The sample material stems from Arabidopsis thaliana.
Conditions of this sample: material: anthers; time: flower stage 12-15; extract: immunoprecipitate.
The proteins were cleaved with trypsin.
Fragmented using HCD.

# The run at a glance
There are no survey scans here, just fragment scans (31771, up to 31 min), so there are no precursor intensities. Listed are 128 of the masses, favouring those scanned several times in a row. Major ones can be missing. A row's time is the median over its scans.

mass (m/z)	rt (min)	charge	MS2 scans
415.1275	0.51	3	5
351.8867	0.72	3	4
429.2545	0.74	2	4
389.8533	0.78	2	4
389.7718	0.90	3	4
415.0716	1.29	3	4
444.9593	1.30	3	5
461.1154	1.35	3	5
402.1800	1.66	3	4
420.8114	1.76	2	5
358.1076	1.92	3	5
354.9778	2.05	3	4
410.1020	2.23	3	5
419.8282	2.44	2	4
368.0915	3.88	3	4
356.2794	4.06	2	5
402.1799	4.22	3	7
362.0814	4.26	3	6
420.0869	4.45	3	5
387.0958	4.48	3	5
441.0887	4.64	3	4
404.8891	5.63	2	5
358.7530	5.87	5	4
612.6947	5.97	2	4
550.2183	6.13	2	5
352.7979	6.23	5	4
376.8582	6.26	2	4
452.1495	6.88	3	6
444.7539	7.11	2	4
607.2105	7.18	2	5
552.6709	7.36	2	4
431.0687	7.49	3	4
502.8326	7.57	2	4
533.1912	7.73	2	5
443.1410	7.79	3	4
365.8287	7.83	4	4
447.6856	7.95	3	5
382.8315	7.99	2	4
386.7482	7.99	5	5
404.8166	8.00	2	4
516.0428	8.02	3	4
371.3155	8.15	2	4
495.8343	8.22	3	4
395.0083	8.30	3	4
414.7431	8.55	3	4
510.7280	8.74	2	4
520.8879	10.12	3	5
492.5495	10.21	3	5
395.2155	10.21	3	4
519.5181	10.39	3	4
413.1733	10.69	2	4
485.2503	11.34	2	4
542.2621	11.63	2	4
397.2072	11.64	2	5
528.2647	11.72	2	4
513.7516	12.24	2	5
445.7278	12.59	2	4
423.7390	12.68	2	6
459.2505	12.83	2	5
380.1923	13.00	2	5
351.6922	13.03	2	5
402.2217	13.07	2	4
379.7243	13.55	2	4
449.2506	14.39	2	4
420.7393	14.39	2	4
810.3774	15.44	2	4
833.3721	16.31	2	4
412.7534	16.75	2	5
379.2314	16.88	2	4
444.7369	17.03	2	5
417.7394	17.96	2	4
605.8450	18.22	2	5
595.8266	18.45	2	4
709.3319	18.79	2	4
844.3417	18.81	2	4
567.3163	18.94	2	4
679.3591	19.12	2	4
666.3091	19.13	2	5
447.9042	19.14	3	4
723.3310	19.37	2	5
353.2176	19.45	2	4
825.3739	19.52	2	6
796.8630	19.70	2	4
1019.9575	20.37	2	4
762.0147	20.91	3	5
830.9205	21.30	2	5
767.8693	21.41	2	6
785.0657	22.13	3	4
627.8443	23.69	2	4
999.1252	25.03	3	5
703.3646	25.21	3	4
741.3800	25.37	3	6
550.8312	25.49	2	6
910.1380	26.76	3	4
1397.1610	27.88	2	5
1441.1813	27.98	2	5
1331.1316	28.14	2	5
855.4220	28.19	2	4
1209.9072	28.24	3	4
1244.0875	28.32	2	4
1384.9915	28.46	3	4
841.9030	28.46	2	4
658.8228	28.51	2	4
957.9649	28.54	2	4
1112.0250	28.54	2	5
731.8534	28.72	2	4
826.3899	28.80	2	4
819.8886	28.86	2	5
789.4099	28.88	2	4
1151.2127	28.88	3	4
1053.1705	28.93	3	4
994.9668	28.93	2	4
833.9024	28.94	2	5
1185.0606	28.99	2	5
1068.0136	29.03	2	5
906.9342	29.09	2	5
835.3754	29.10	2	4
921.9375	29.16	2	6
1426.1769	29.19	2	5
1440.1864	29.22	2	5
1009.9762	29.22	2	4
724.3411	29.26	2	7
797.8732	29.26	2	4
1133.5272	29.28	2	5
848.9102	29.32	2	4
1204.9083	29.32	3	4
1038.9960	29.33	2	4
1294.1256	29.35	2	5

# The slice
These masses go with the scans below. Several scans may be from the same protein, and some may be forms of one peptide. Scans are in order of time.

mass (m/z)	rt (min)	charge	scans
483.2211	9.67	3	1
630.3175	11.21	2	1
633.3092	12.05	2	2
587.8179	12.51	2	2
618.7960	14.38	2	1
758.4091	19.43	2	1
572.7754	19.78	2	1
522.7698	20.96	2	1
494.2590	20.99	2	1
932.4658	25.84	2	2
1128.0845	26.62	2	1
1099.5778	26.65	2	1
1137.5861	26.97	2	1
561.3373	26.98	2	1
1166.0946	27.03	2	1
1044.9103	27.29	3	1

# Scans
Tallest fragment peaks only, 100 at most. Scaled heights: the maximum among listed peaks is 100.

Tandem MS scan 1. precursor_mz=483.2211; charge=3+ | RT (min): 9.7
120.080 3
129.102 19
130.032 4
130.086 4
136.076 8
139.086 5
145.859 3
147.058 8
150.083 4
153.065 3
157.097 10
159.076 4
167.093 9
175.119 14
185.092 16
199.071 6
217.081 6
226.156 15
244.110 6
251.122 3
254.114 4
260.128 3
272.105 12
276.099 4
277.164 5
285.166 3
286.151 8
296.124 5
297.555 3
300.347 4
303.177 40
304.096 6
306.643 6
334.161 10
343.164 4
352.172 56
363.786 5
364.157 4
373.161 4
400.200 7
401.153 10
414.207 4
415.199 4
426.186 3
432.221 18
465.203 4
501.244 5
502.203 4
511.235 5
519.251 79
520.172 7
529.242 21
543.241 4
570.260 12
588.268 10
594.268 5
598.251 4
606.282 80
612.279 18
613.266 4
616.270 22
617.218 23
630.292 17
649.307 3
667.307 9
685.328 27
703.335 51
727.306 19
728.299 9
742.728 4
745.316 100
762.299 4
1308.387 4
Best hit: KPC[Propionamide]ETDPSSEQR
Estimated confidence: high
Fragment assignments: {"157.10": "internal PS-CO", "175.12": "y1", "185.09": "internal PS", "199.07": "internal TD-H2O", "217.08": "internal TD", "226.16": "b2", "244.11": "internal PC[Propionamide]-CO", "251.12": "y4-H2O 2+", "260.13": "y4 2+", "272.11": "internal PC[Propionamide]", "276.10": "internal C[Propionamide]E-CO", "285.17": "y2-H2O", "286.15": "y2-NH3", "303.18": "y2", "304.10": "internal C[Propionamide]E", "306.64": "b5-H2O 2+", "343.16": "y6-H2O 2+", "352.17": "y6 2+", "364.16": "b6-H2O 2+", "373.16": "b6 2+", "400.20": "b3", "414.21": "y3-H2O", "432.22": "y3", "465.20": "b8 2+", "501.24": "y4-H2O", "511.24": "b4-H2O", "519.25": "y4", "520.17": "internal C[Propionamide]ETD", "529.24": "b4", "588.27": "y5-H2O", "606.28": "y5", "612.28": "b5-H2O", "613.27": "b5-NH3", "617.22": "internal PC[Propionamide]ETD", "630.29": "b5", "685.33": "y6-H2O", "703.34": "y6", "727.31": "b6-H2O", "745.32": "b6"}

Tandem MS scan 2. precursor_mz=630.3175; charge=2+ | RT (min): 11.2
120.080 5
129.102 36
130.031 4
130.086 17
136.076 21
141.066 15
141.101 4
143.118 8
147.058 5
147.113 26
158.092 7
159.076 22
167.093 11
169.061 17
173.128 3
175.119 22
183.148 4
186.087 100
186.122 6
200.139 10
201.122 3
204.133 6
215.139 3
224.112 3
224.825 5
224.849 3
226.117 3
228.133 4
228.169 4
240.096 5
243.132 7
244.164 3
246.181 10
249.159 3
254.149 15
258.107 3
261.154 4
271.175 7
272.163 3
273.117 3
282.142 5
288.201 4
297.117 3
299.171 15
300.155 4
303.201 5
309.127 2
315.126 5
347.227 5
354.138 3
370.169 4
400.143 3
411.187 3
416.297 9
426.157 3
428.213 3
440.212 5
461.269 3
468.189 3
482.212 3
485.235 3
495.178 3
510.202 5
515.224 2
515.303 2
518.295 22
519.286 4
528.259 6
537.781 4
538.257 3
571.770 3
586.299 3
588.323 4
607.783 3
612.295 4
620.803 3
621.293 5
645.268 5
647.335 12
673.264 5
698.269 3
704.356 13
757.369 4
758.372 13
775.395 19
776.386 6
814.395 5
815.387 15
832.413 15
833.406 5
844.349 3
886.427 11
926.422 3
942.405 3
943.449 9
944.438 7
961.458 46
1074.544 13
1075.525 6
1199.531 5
Best hit: ANIEQE[Carbamidomethyl]GNTVK
Estimated confidence: moderate
Fragment assignments: {"129.10": "y1-H2O", "130.09": "y1-NH3", "147.11": "y1", "158.09": "a2", "169.06": "b2-NH3", "173.13": "internal TV-CO", "186.09": "b2", "200.14": "internal NI-CO", "201.12": "internal TV", "215.14": "internal IE-CO", "228.13": "internal NI", "228.17": "y2-H2O", "240.10": "internal EQ-H2O", "243.13": "internal IE", "246.18": "y2", "258.11": "internal EQ", "271.18": "a3", "273.12": "internal GNT", "282.14": "b3-NH3", "299.17": "b3", "347.23": "y3", "411.19": "b4-NH3", "428.21": "b4", "461.27": "y4", "485.24": "internal NIEQ", "518.30": "y5", "538.26": "b5-H2O", "704.36": "y6", "815.39": "y7-NH3", "832.41": "y7", "943.45": "y8-H2O", "944.44": "y8-NH3", "961.46": "y8", "1074.54": "y9"}

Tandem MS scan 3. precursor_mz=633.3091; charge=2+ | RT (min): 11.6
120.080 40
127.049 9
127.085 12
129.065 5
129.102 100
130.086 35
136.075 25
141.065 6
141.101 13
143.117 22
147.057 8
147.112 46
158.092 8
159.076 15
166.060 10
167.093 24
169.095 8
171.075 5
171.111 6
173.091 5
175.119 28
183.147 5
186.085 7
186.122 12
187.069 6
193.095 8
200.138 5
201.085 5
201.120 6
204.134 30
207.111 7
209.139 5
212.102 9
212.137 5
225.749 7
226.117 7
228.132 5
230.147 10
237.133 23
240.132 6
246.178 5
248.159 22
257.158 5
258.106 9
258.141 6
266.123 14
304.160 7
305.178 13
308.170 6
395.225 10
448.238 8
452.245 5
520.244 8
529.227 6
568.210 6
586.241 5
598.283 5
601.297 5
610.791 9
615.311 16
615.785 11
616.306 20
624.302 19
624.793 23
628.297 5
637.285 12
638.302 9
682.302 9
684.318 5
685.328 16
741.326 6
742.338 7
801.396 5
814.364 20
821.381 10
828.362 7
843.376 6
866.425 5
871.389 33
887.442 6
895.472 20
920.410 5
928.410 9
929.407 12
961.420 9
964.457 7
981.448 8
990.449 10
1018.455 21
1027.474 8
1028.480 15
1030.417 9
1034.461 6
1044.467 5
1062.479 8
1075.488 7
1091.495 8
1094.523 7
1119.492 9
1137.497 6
Best hit: NREEVGE[Carbamidomethyl]FTK
Estimated confidence: low
Competing matches: NREE[Carbamidomethyl]VGEFTK - very low
Fragment assignments for the first candidate: {"120.08": "immonium F", "129.10": "y1-H2O", "130.09": "y1-NH3", "147.11": "y1", "230.15": "y2-H2O", "248.16": "y2", "395.23": "y3", "529.23": "b4", "624.30": "parent-H2O 2+", "624.79": "parent-NH3 2+", "628.30": "b5", "638.30": "y5", "685.33": "b6", "866.43": "y7", "871.39": "b7", "1018.46": "b8", "1119.49": "b9"}

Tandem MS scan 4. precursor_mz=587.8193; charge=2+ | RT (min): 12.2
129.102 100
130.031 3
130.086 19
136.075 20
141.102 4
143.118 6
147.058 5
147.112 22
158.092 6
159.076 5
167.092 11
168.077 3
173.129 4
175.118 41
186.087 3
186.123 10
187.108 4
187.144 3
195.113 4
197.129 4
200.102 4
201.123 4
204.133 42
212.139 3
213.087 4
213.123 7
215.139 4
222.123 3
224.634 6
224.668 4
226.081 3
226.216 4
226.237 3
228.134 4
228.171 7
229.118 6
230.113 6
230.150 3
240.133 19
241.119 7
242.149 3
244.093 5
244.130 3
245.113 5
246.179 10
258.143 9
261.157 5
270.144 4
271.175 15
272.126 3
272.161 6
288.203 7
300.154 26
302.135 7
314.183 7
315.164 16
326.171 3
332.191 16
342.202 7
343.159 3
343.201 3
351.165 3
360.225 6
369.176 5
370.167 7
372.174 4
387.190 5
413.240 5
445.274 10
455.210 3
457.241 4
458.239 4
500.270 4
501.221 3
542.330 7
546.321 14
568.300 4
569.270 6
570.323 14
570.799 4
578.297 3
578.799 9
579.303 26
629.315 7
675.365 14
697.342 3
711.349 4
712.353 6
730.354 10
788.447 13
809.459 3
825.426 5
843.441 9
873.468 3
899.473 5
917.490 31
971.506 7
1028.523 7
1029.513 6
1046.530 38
Best hit: KEELETLQGK
Estimated confidence: very high
Fragment assignments: {"129.10": "y1-H2O", "130.09": "y1-NH3", "147.11": "y1", "158.09": "internal QG-CO", "186.09": "internal QG", "186.12": "y2-H2O", "187.11": "y2-NH3", "187.14": "internal TL-CO", "197.13": "internal TL-H2O", "204.13": "y2", "215.14": "internal TL", "230.15": "a2", "240.13": "b2-H2O", "241.12": "b2-NH3", "242.15": "internal LQ", "258.14": "b2", "314.18": "y3-H2O", "332.19": "y3", "369.18": "b3-H2O", "372.17": "internal EEL", "387.19": "b3", "445.27": "y4", "500.27": "b4", "501.22": "internal EELE", "546.32": "y5", "579.30": "parent-NH3 2+", "629.32": "b5", "675.37": "y6", "712.35": "b6-H2O", "730.35": "b6", "788.45": "y7", "825.43": "b7-H2O", "843.44": "b7", "899.47": "y8-H2O", "917.49": "y8", "971.51": "b8", "1028.52": "b9", "1029.51": "y9-NH3", "1046.53": "y9"}

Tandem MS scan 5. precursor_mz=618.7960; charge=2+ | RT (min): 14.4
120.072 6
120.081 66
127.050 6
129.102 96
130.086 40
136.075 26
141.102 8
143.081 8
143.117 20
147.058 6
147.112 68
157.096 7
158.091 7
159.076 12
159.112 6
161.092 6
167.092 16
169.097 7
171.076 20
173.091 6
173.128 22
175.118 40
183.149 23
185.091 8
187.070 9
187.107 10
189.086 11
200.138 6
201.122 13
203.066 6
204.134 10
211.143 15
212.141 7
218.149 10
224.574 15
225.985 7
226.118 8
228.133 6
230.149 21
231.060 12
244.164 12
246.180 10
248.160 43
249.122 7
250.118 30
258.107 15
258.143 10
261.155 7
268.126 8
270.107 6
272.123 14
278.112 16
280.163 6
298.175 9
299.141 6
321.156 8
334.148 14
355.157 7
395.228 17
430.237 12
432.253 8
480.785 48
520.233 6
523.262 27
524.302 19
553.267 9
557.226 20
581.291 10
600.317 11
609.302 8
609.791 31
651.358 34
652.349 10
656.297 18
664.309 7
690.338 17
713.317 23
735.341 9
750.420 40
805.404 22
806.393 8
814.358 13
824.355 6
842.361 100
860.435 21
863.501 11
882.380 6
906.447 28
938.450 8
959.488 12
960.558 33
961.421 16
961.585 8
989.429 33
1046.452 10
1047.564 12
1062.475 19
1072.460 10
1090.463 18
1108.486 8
Best hit: [Formyl]-NREEVGEFTK
Estimated confidence: moderate
Fragment assignments: {"120.08": "immonium F", "129.10": "y1-H2O", "130.09": "y1-NH3", "147.11": "y1", "230.15": "y2-H2O", "248.16": "y2", "395.23": "y3", "557.23": "b4", "581.29": "y5", "609.79": "parent-H2O 2+", "656.30": "b5", "713.32": "b6", "824.36": "b7-H2O", "842.36": "b7", "938.45": "y8", "989.43": "b8", "1072.46": "b9-H2O"}

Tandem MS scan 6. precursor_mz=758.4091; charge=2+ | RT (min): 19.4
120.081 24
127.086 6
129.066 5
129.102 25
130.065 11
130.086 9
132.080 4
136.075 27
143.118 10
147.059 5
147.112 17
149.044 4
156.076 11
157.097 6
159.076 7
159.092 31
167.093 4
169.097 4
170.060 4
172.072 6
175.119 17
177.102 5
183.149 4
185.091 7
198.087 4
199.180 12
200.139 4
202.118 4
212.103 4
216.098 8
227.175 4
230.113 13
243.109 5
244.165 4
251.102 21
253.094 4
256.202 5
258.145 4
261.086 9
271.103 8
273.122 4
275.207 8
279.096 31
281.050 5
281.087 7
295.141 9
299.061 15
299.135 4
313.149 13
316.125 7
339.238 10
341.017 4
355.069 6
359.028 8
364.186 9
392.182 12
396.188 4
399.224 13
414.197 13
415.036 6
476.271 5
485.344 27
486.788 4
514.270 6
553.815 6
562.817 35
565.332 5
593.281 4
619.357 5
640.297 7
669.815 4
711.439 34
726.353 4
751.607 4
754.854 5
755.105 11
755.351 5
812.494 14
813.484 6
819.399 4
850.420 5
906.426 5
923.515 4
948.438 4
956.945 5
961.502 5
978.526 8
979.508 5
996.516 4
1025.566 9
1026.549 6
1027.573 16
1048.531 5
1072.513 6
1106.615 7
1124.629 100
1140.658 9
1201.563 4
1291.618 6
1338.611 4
Best hit: [Formyl]-SYLPSQTPEPLKK
Estimated confidence: moderate
Competing matches: S[Formyl]YLPSQTPEPLKK - very low
Fragment assignments for the first candidate: {"129.10": "y1-H2O", "130.09": "y1-NH3", "136.08": "immonium Y", "147.11": "y1", "157.10": "internal PS-CO", "185.09": "internal PS", "198.09": "internal SQ-H2O", "202.12": "internal QT-CO", "212.10": "internal QT-H2O", "216.10": "internal SQ", "230.11": "internal QT", "251.10": "a2", "261.09": "b2-H2O", "275.21": "y2", "279.10": "b2", "295.14": "internal PSQ-H2O", "313.15": "internal PSQ", "339.24": "internal PLK", "364.19": "a3", "392.18": "b3", "414.20": "internal PSQT", "485.34": "y4", "553.82": "y10-H2O 2+", "562.82": "y10 2+", "565.33": "internal PEPLK", "619.36": "y11 2+", "711.44": "y6", "923.52": "y8-NH3", "1027.57": "y9", "1106.62": "y10-H2O", "1124.63": "y10"}

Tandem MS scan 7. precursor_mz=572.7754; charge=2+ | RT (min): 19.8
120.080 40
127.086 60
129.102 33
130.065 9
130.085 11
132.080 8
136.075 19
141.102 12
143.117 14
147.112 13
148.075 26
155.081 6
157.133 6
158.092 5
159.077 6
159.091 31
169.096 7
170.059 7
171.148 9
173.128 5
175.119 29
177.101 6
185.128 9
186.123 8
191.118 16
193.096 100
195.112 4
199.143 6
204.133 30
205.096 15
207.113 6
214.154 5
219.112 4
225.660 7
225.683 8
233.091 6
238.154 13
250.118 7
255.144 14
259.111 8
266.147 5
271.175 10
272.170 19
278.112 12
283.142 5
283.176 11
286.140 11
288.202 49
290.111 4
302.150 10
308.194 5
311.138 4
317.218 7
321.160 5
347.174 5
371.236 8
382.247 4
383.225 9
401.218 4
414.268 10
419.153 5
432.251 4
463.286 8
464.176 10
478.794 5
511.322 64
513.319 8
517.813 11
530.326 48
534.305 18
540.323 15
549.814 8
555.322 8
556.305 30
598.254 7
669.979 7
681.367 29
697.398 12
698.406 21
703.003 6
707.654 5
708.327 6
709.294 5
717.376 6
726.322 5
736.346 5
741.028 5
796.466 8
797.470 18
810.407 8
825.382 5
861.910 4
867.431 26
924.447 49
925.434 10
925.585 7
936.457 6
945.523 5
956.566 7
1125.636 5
Best hit: [Carbamidomethyl]-YGGEFYVPR
Estimated confidence: moderate
Fragment assignments: {"120.08": "immonium F", "136.08": "immonium Y", "158.09": "y1-NH3", "175.12": "y1", "193.10": "a1", "250.12": "a2", "255.14": "y2-NH3", "272.17": "y2", "278.11": "b2", "371.24": "y3", "464.18": "b4", "534.31": "y4", "681.37": "y5", "810.41": "y6", "867.43": "y7", "924.45": "y8"}

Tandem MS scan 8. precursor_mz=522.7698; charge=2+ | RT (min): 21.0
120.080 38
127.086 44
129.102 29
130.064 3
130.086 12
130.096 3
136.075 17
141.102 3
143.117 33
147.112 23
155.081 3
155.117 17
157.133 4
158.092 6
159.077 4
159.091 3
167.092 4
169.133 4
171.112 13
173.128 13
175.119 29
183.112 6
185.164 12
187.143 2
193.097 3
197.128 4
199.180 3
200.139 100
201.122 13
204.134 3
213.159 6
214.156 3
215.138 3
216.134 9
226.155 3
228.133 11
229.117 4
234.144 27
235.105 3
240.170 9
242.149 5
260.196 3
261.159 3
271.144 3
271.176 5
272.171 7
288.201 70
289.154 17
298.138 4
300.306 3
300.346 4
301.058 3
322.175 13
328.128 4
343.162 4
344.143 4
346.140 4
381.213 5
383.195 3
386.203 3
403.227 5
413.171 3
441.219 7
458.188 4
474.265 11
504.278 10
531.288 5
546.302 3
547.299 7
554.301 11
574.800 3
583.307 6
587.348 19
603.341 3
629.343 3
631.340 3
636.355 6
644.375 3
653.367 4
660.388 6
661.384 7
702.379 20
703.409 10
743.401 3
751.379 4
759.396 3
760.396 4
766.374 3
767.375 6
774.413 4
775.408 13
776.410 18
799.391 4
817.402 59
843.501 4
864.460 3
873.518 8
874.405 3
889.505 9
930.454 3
Best hit: [Carbamidomethyl]-GLDDIADIR
Estimated confidence: moderate
Fragment assignments: {"158.09": "y1-NH3", "175.12": "y1", "200.14": "a2", "228.13": "b2", "271.18": "y2-NH3", "288.20": "y2", "343.16": "b3", "344.14": "internal LDD", "386.20": "y3-NH3", "403.23": "y3", "458.19": "b4", "474.27": "y4", "587.35": "y5", "702.38": "y6", "799.39": "y7-H2O", "817.40": "y7"}

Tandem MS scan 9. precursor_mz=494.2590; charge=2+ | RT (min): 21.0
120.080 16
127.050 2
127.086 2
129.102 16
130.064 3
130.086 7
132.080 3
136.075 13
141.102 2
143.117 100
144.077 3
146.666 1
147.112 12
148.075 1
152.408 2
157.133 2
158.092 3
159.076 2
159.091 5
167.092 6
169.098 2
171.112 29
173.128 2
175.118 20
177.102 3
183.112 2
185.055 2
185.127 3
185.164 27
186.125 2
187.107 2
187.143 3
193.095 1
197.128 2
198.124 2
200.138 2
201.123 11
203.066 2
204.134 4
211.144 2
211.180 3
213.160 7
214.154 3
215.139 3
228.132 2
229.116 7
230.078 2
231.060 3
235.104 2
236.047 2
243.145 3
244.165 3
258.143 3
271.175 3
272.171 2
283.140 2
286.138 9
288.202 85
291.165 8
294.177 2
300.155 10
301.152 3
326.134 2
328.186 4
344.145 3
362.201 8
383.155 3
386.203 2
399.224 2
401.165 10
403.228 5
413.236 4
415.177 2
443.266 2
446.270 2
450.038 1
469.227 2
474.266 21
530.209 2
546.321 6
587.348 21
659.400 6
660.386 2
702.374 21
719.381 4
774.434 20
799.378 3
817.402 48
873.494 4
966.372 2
Best hit: GLDDIADIR
Estimated confidence: very high
Fragment assignments: {"143.12": "a2", "157.13": "internal IA-CO", "158.09": "y1-NH3", "171.11": "b2", "175.12": "y1", "185.13": "internal IA", "201.12": "internal LD-CO", "203.07": "internal DD-CO", "229.12": "internal LD", "231.06": "internal DD", "258.14": "a3", "271.18": "y2-NH3", "286.14": "b3", "288.20": "y2", "294.18": "y5 2+", "300.16": "internal DIA", "344.15": "internal LDD", "383.16": "b4-H2O", "386.20": "y3-NH3", "401.17": "b4", "403.23": "y3", "413.24": "internal IADI", "415.18": "internal DDIA", "474.27": "y4", "587.35": "y5", "702.37": "y6", "817.40": "y7"}

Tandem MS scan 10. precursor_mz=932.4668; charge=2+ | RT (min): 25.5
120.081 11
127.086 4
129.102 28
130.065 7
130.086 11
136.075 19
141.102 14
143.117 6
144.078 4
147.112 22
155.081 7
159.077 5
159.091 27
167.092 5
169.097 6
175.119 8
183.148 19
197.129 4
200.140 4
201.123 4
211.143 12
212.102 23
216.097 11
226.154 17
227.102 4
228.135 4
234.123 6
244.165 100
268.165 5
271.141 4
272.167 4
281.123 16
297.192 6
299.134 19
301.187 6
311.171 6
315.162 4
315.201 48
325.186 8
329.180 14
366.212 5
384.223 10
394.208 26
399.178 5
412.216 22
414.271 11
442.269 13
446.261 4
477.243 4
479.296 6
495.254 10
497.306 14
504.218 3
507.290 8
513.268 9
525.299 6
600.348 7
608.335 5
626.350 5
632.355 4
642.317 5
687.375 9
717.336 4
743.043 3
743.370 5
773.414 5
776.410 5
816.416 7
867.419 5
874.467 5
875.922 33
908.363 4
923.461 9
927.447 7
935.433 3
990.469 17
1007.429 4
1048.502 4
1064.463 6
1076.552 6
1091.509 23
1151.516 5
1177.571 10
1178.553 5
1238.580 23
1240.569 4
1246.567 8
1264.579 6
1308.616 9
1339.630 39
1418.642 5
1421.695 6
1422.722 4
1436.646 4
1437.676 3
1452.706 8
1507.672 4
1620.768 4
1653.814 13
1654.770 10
Best hit: LPGGSITFTC[Propionamide]ESWVAPK
Estimated confidence: low
Competing matches: LPGGSLTFTC[Propionamide]ESWVAPK - low
Fragment assignments for the first candidate: {"120.08": "immonium F", "127.09": "internal PG-CO", "129.10": "y1-H2O", "130.09": "y1-NH3", "141.10": "internal AP-CO", "147.11": "y1", "155.08": "internal PG", "159.09": "immonium W", "169.10": "internal AP", "183.15": "a2", "201.12": "internal SI", "211.14": "b2", "212.10": "internal PGG", "226.15": "y2-H2O", "244.17": "y2", "268.17": "b3", "297.19": "y3-H2O", "299.13": "internal PGGS", "315.20": "y3", "325.19": "b4", "384.22": "a5", "394.21": "b5-H2O", "412.22": "b5", "414.27": "y4", "497.31": "a6", "507.29": "b6-H2O", "513.27": "internal PGGSIT", "525.30": "b6", "600.35": "y5", "608.34": "b7-H2O", "626.35": "b7", "687.38": "y6", "773.41": "b8", "816.42": "y7", "867.42": "y16-NH3 2+", "874.47": "b9", "875.92": "y16 2+", "923.46": "parent-H2O 2+", "990.47": "y8", "1048.50": "b10", "1091.51": "y9", "1238.58": "y10", "1246.57": "b12-H2O", "1264.58": "b12", "1339.63": "y11", "1452.71": "y12", "1620.77": "b15"}

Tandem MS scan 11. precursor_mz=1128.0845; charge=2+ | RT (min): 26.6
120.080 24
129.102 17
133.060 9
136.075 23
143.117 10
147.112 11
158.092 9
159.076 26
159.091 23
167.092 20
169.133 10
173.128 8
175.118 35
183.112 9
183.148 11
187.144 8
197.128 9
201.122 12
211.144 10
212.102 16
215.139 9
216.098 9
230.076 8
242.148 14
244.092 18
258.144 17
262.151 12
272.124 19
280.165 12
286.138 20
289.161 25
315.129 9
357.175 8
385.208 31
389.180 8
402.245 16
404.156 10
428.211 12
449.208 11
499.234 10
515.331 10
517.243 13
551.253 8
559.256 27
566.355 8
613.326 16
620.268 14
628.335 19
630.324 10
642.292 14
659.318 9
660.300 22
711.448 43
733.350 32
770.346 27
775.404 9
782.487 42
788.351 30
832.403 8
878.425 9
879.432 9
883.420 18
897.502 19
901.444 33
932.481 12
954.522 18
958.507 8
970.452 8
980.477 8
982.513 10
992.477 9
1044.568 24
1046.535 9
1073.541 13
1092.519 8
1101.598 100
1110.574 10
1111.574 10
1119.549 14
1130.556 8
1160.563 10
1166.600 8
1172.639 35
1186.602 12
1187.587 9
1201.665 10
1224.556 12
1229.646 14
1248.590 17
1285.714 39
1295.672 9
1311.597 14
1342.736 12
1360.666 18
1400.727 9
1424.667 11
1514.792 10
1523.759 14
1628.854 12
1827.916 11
Best hit: [Carbamidomethyl]-ALGEAQDDILQFDAPVLINR
Estimated confidence: low
Competing matches: ALGE[Carbamidomethyl]AQDDILQFDAPVLINR - very low
Fragment assignments for the first candidate: {"120.08": "immonium F", "158.09": "y1-NH3", "175.12": "y1", "242.15": "b2", "289.16": "y2", "315.13": "internal AQD", "402.25": "y3", "428.21": "b4", "515.33": "y4", "711.45": "y6", "782.49": "y7", "897.50": "y8", "970.45": "b9", "1044.57": "y9", "1172.64": "y10", "1285.71": "y11", "1628.85": "y14"}

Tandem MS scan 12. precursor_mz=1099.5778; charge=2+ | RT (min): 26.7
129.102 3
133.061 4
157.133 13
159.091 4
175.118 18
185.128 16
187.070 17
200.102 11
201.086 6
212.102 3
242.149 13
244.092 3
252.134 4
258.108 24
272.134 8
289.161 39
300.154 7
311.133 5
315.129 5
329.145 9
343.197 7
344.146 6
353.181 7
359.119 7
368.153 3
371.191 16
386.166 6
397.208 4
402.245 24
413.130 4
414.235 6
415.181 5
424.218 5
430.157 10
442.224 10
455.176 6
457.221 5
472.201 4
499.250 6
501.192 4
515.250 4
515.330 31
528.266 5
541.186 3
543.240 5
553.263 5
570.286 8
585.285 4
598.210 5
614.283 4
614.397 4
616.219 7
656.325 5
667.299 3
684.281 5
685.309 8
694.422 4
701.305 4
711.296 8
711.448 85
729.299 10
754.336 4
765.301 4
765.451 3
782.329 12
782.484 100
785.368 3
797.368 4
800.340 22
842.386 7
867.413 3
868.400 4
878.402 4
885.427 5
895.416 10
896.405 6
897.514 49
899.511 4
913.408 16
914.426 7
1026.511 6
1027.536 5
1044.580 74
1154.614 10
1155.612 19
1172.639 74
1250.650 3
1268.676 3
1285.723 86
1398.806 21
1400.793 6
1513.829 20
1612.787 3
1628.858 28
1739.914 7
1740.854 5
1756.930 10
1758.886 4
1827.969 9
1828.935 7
Best hit: ALGEAQDDILQFDAPVLINR
Estimated confidence: very high
Fragment assignments: {"157.13": "a2", "175.12": "y1", "185.13": "b2", "187.07": "internal GE", "200.10": "internal AQ", "201.09": "internal EA", "242.15": "b3", "244.09": "internal QD", "258.11": "internal GEA", "272.13": "y2-NH3", "289.16": "y2", "300.15": "internal LGE", "311.13": "internal EAQ-H2O", "315.13": "internal AQD", "329.15": "internal EAQ", "343.20": "a4", "344.15": "internal DDI", "353.18": "b4-H2O", "359.12": "internal QDD", "371.19": "b4", "386.17": "internal GEAQ", "402.25": "y3", "414.24": "a5", "424.22": "b5-H2O", "430.16": "internal AQDD", "442.22": "b5", "472.20": "internal QDDI", "515.33": "y4", "553.26": "b6-NH3", "570.29": "b6", "614.40": "y5", "667.30": "b7-H2O", "685.31": "b7", "694.42": "y6-NH3", "711.45": "y6", "782.33": "b8-H2O", "782.48": "y7", "800.34": "b8", "895.42": "b9-H2O", "897.51": "y8", "1026.51": "b10", "1044.58": "y9", "1155.61": "y10-NH3", "1172.64": "y10", "1285.72": "y11", "1398.81": "y12", "1513.83": "y13", "1628.86": "y14", "1756.93": "y15", "1827.97": "y16"}

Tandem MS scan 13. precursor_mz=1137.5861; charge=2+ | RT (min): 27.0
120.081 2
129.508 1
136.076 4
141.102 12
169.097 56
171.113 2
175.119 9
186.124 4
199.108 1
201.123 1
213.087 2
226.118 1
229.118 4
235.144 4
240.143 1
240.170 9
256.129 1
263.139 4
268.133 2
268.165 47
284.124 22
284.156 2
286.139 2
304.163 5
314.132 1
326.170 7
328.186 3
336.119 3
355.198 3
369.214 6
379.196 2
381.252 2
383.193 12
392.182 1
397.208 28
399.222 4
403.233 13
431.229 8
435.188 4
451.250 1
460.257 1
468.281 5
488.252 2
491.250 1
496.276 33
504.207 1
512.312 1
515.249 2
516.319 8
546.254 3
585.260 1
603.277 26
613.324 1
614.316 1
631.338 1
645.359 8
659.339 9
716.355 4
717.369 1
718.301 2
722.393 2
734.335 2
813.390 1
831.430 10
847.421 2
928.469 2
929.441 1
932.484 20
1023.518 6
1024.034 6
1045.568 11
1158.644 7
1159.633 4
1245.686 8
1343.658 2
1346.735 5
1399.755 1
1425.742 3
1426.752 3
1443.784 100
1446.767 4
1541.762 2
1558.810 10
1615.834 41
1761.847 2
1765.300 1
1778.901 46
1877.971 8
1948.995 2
Best hit: LDPAVYGDPTSLITWEIVER
Estimated confidence: very high
Fragment assignments: {"136.08": "immonium Y", "141.10": "internal PA-CO", "169.10": "internal PA", "171.11": "internal AV", "175.12": "y1", "199.11": "internal PT", "201.12": "a2", "213.09": "internal DP", "229.12": "b2", "235.14": "internal VY-CO", "263.14": "internal VY", "268.17": "internal PAV", "284.12": "internal DPA", "286.14": "internal PTS", "304.16": "y2", "314.13": "internal DPT", "326.17": "b3", "336.12": "internal YGD", "369.21": "a4", "379.20": "b4-H2O", "383.19": "internal DPAV", "397.21": "b4", "399.22": "internal PTSL", "403.23": "y3", "431.23": "internal PAVY", "435.19": "internal VYGD", "468.28": "a5", "488.25": "internal PAVYG", "496.28": "b5", "516.32": "y4", "603.28": "internal PAVYGD", "645.36": "y5", "659.34": "b6", "716.36": "b7", "722.39": "y12 2+", "813.39": "b8-H2O", "831.43": "y6", "932.48": "y7", "1023.52": "y18 2+", "1045.57": "y8", "1158.64": "y9", "1245.69": "y10", "1346.74": "y11", "1425.74": "b14-H2O", "1426.75": "y12-NH3", "1443.78": "y12", "1541.76": "y13-NH3", "1558.81": "y13", "1615.83": "y14", "1761.85": "y15-NH3", "1778.90": "y15", "1877.97": "y16", "1949.00": "y17"}

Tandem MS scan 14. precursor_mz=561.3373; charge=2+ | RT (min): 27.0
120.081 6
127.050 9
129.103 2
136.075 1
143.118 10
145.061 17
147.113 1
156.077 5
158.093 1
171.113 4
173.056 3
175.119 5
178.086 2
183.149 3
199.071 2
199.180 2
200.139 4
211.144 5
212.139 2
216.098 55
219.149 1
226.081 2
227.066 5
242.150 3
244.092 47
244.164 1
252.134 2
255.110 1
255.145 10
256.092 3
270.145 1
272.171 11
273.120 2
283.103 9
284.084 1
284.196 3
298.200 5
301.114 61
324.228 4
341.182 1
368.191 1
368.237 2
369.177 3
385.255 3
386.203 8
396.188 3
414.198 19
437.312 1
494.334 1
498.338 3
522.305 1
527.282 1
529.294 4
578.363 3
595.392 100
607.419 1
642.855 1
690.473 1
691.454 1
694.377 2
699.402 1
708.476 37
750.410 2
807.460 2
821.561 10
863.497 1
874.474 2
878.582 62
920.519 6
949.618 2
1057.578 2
Best hit: D[Carbamidomethyl]AGLLPLLPR
Estimated confidence: moderate
Competing matches: [Carbamidomethyl]-DAGLLPLLPR - very low
Fragment assignments for the first candidate: {"143.12": "internal GL-CO", "145.06": "a1", "158.09": "y1-NH3", "171.11": "internal GL", "175.12": "y1", "183.15": "internal LP-CO", "211.14": "internal LP", "216.10": "a2", "226.08": "b2-H2O", "242.15": "internal AGL", "244.09": "b2", "255.15": "y2-NH3", "272.17": "y2", "273.12": "a3", "283.10": "b3-H2O", "284.20": "internal GLL", "298.20": "y5 2+", "301.11": "b3", "324.23": "internal LLP", "385.26": "y3", "386.20": "a4", "396.19": "b4-H2O", "414.20": "b4", "437.31": "internal LLPL", "498.34": "y4", "527.28": "b5", "578.36": "y5-NH3", "595.39": "y5", "691.45": "y6-NH3", "708.48": "y6", "821.56": "y7", "878.58": "y8", "949.62": "y9"}

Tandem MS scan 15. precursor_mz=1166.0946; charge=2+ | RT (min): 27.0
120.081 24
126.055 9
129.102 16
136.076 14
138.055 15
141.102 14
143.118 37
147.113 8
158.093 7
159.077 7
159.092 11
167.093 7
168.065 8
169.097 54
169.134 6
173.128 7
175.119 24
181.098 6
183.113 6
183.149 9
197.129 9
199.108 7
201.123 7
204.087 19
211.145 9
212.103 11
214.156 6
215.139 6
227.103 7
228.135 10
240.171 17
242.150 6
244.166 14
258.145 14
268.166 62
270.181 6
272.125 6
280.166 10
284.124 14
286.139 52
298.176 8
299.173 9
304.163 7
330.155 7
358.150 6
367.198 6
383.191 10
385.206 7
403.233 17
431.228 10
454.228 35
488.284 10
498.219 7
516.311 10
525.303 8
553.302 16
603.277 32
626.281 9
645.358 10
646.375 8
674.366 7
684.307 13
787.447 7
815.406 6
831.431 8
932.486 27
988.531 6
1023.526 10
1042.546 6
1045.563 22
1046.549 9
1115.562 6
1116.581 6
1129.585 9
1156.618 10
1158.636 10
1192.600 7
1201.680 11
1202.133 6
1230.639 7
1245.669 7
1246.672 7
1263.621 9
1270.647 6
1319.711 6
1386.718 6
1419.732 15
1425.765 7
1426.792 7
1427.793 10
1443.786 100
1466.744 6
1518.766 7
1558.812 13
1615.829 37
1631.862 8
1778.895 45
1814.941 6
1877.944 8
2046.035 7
Compared with scan 13, this peptide measures about 57.02 Da heavier. The peaks in common include that scan's y9, y10, y12, y13, y14, y15, y16 and y18 2+. Moved by the same mass: scan 13's b2 to 286.14, b3 to 383.19, b4 to 454.23, b5 to 553.30.
Best hit: [Carbamidomethyl]-LDPAVYGDPTSLITWEIVER
Estimated confidence: moderate
Competing matches: LD[Carbamidomethyl]PAVYGDPTSLITWEIVER - very low
Fragment assignments for the first candidate: {"136.08": "immonium Y", "141.10": "internal PA-CO", "143.12": "a1", "158.09": "y1-NH3", "159.09": "immonium W", "169.10": "internal PA", "173.13": "internal SL-CO", "175.12": "y1", "181.10": "internal PT-H2O", "183.11": "internal SL-H2O", "197.13": "internal IT-H2O", "199.11": "internal PT", "201.12": "internal SL", "215.14": "internal IT", "258.15": "a2", "268.17": "internal PAV", "284.12": "internal DPA", "286.14": "b2", "304.16": "y2", "383.19": "b3", "403.23": "y3", "431.23": "internal PAVY", "454.23": "b4", "516.31": "y4", "525.30": "a5", "553.30": "b5", "603.28": "internal PAVYGD", "645.36": "y5", "831.43": "y6", "932.49": "y7", "1023.53": "y18 2+", "1045.56": "y8", "1158.64": "y9", "1245.67": "y10", "1246.67": "y10 isotope", "1425.77": "y12-H2O", "1443.79": "y12", "1558.81": "y13", "1615.83": "y14", "1778.90": "y15", "1877.94": "y16", "2046.04": "y18"}

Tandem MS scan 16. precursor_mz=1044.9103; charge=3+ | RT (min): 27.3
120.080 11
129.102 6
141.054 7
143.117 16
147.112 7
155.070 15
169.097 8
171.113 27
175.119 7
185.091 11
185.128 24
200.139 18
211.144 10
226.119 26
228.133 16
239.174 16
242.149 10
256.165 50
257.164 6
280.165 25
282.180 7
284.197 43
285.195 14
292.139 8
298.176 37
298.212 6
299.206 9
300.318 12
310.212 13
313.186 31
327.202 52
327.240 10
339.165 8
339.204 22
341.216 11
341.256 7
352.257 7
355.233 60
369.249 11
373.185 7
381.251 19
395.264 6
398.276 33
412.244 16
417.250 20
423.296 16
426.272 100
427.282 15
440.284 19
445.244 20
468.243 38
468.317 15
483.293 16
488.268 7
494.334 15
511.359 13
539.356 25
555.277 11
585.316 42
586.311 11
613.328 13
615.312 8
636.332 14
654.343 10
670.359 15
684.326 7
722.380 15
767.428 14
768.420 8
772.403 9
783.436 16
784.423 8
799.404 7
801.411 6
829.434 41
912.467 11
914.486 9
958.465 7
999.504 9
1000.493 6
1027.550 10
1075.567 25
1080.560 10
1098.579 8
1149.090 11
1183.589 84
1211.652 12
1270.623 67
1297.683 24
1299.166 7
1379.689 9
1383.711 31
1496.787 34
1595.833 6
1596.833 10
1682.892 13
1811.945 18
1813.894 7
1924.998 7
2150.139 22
Best hit: AVLAALPSIFPQIESVLLSPQEPFPH[Carbamidomethyl]FK
Estimated confidence: moderate
Fragment assignments: {"120.08": "immonium F", "129.10": "y1-H2O", "143.12": "a2", "147.11": "y1", "171.11": "b2", "185.09": "internal PS", "185.13": "internal LA", "211.14": "internal LP", "226.12": "internal PQ", "242.15": "internal QI", "256.17": "internal LAA", "280.17": "internal LPS-H2O", "282.18": "internal ALP", "284.20": "b3", "292.14": "internal PH[Carbamidomethyl]", "298.18": "internal LPS", "327.24": "a4", "339.20": "internal PQI", "355.23": "b4", "369.25": "internal LAAL", "373.19": "internal FPQ", "398.28": "a5", "426.27": "b5", "445.24": "internal PSIF", "468.24": "internal PQIE", "488.27": "y3", "511.36": "a6", "539.36": "b6", "555.28": "internal PQIES", "585.32": "y4", "654.34": "internal PQIESV", "670.36": "internal PSIFPQ", "829.43": "y6", "958.47": "y7", "1075.57": "y18 2+", "1149.09": "y19 2+", "1183.59": "y9", "1270.62": "y10", "1297.68": "y22 2+", "1383.71": "y11", "1496.79": "y12", "1682.89": "y14", "1811.95": "y15", "1925.00": "y16", "2150.14": "y18"}

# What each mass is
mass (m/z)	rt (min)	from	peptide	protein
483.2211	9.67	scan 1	KPC[Propionamide]ETDPSSEQR	LOX2
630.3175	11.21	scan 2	ANIEQE[Carbamidomethyl]GNTVK (uncertain)	LOX2, if the peptide is right
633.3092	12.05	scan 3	NREEVGE[Carbamidomethyl]FTK (uncertain)	LOX2, if the peptide is right
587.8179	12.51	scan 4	KEELETLQGK	LOX2
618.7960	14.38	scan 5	[Formyl]-NREEVGEFTK (uncertain)	LOX2, if the peptide is right
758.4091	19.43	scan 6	[Formyl]-SYLPSQTPEPLKK (site uncertain)	LOX2
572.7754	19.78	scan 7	[Carbamidomethyl]-YGGEFYVPR (uncertain)	LOX2, if the peptide is right
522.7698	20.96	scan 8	[Carbamidomethyl]-GLDDIADIR (uncertain)	LOX2, if the peptide is right
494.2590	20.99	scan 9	GLDDIADIR	LOX2
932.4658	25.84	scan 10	LPGGSITFTC[Propionamide]ESWVAPK (I or L uncertain)	LOX2
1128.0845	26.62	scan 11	[Carbamidomethyl]-ALGEAQDDILQFDAPVLINR (uncertain)	LOX2, if the peptide is right
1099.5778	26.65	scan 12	ALGEAQDDILQFDAPVLINR	LOX2
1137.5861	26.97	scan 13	LDPAVYGDPTSLITWEIVER	LOX2
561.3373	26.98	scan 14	D[Carbamidomethyl]AGLLPLLPR (site uncertain)	LOX2
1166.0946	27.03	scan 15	[Carbamidomethyl]-LDPAVYGDPTSLITWEIVER (uncertain)	LOX2, if the peptide is right
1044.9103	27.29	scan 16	AVLAALPSIFPQIESVLLSPQEPFPH[Carbamidomethyl]FK (uncertain)	LOX2, if the peptide is right

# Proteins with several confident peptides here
- Scans 1, 4, 6, 9, 10, 12, 13 and 14: 8 peptides of Lipoxygenase 2, chloroplastic (LOX2, P38418). These scans cover residues 94-102, 172-188, 202-214, 217-226, 279-290, 357-366, 370-389 and 425-444 of its 896 residues. Scans 2, 3, 5, 7, 8, 11, 15 and 16 may belong here too.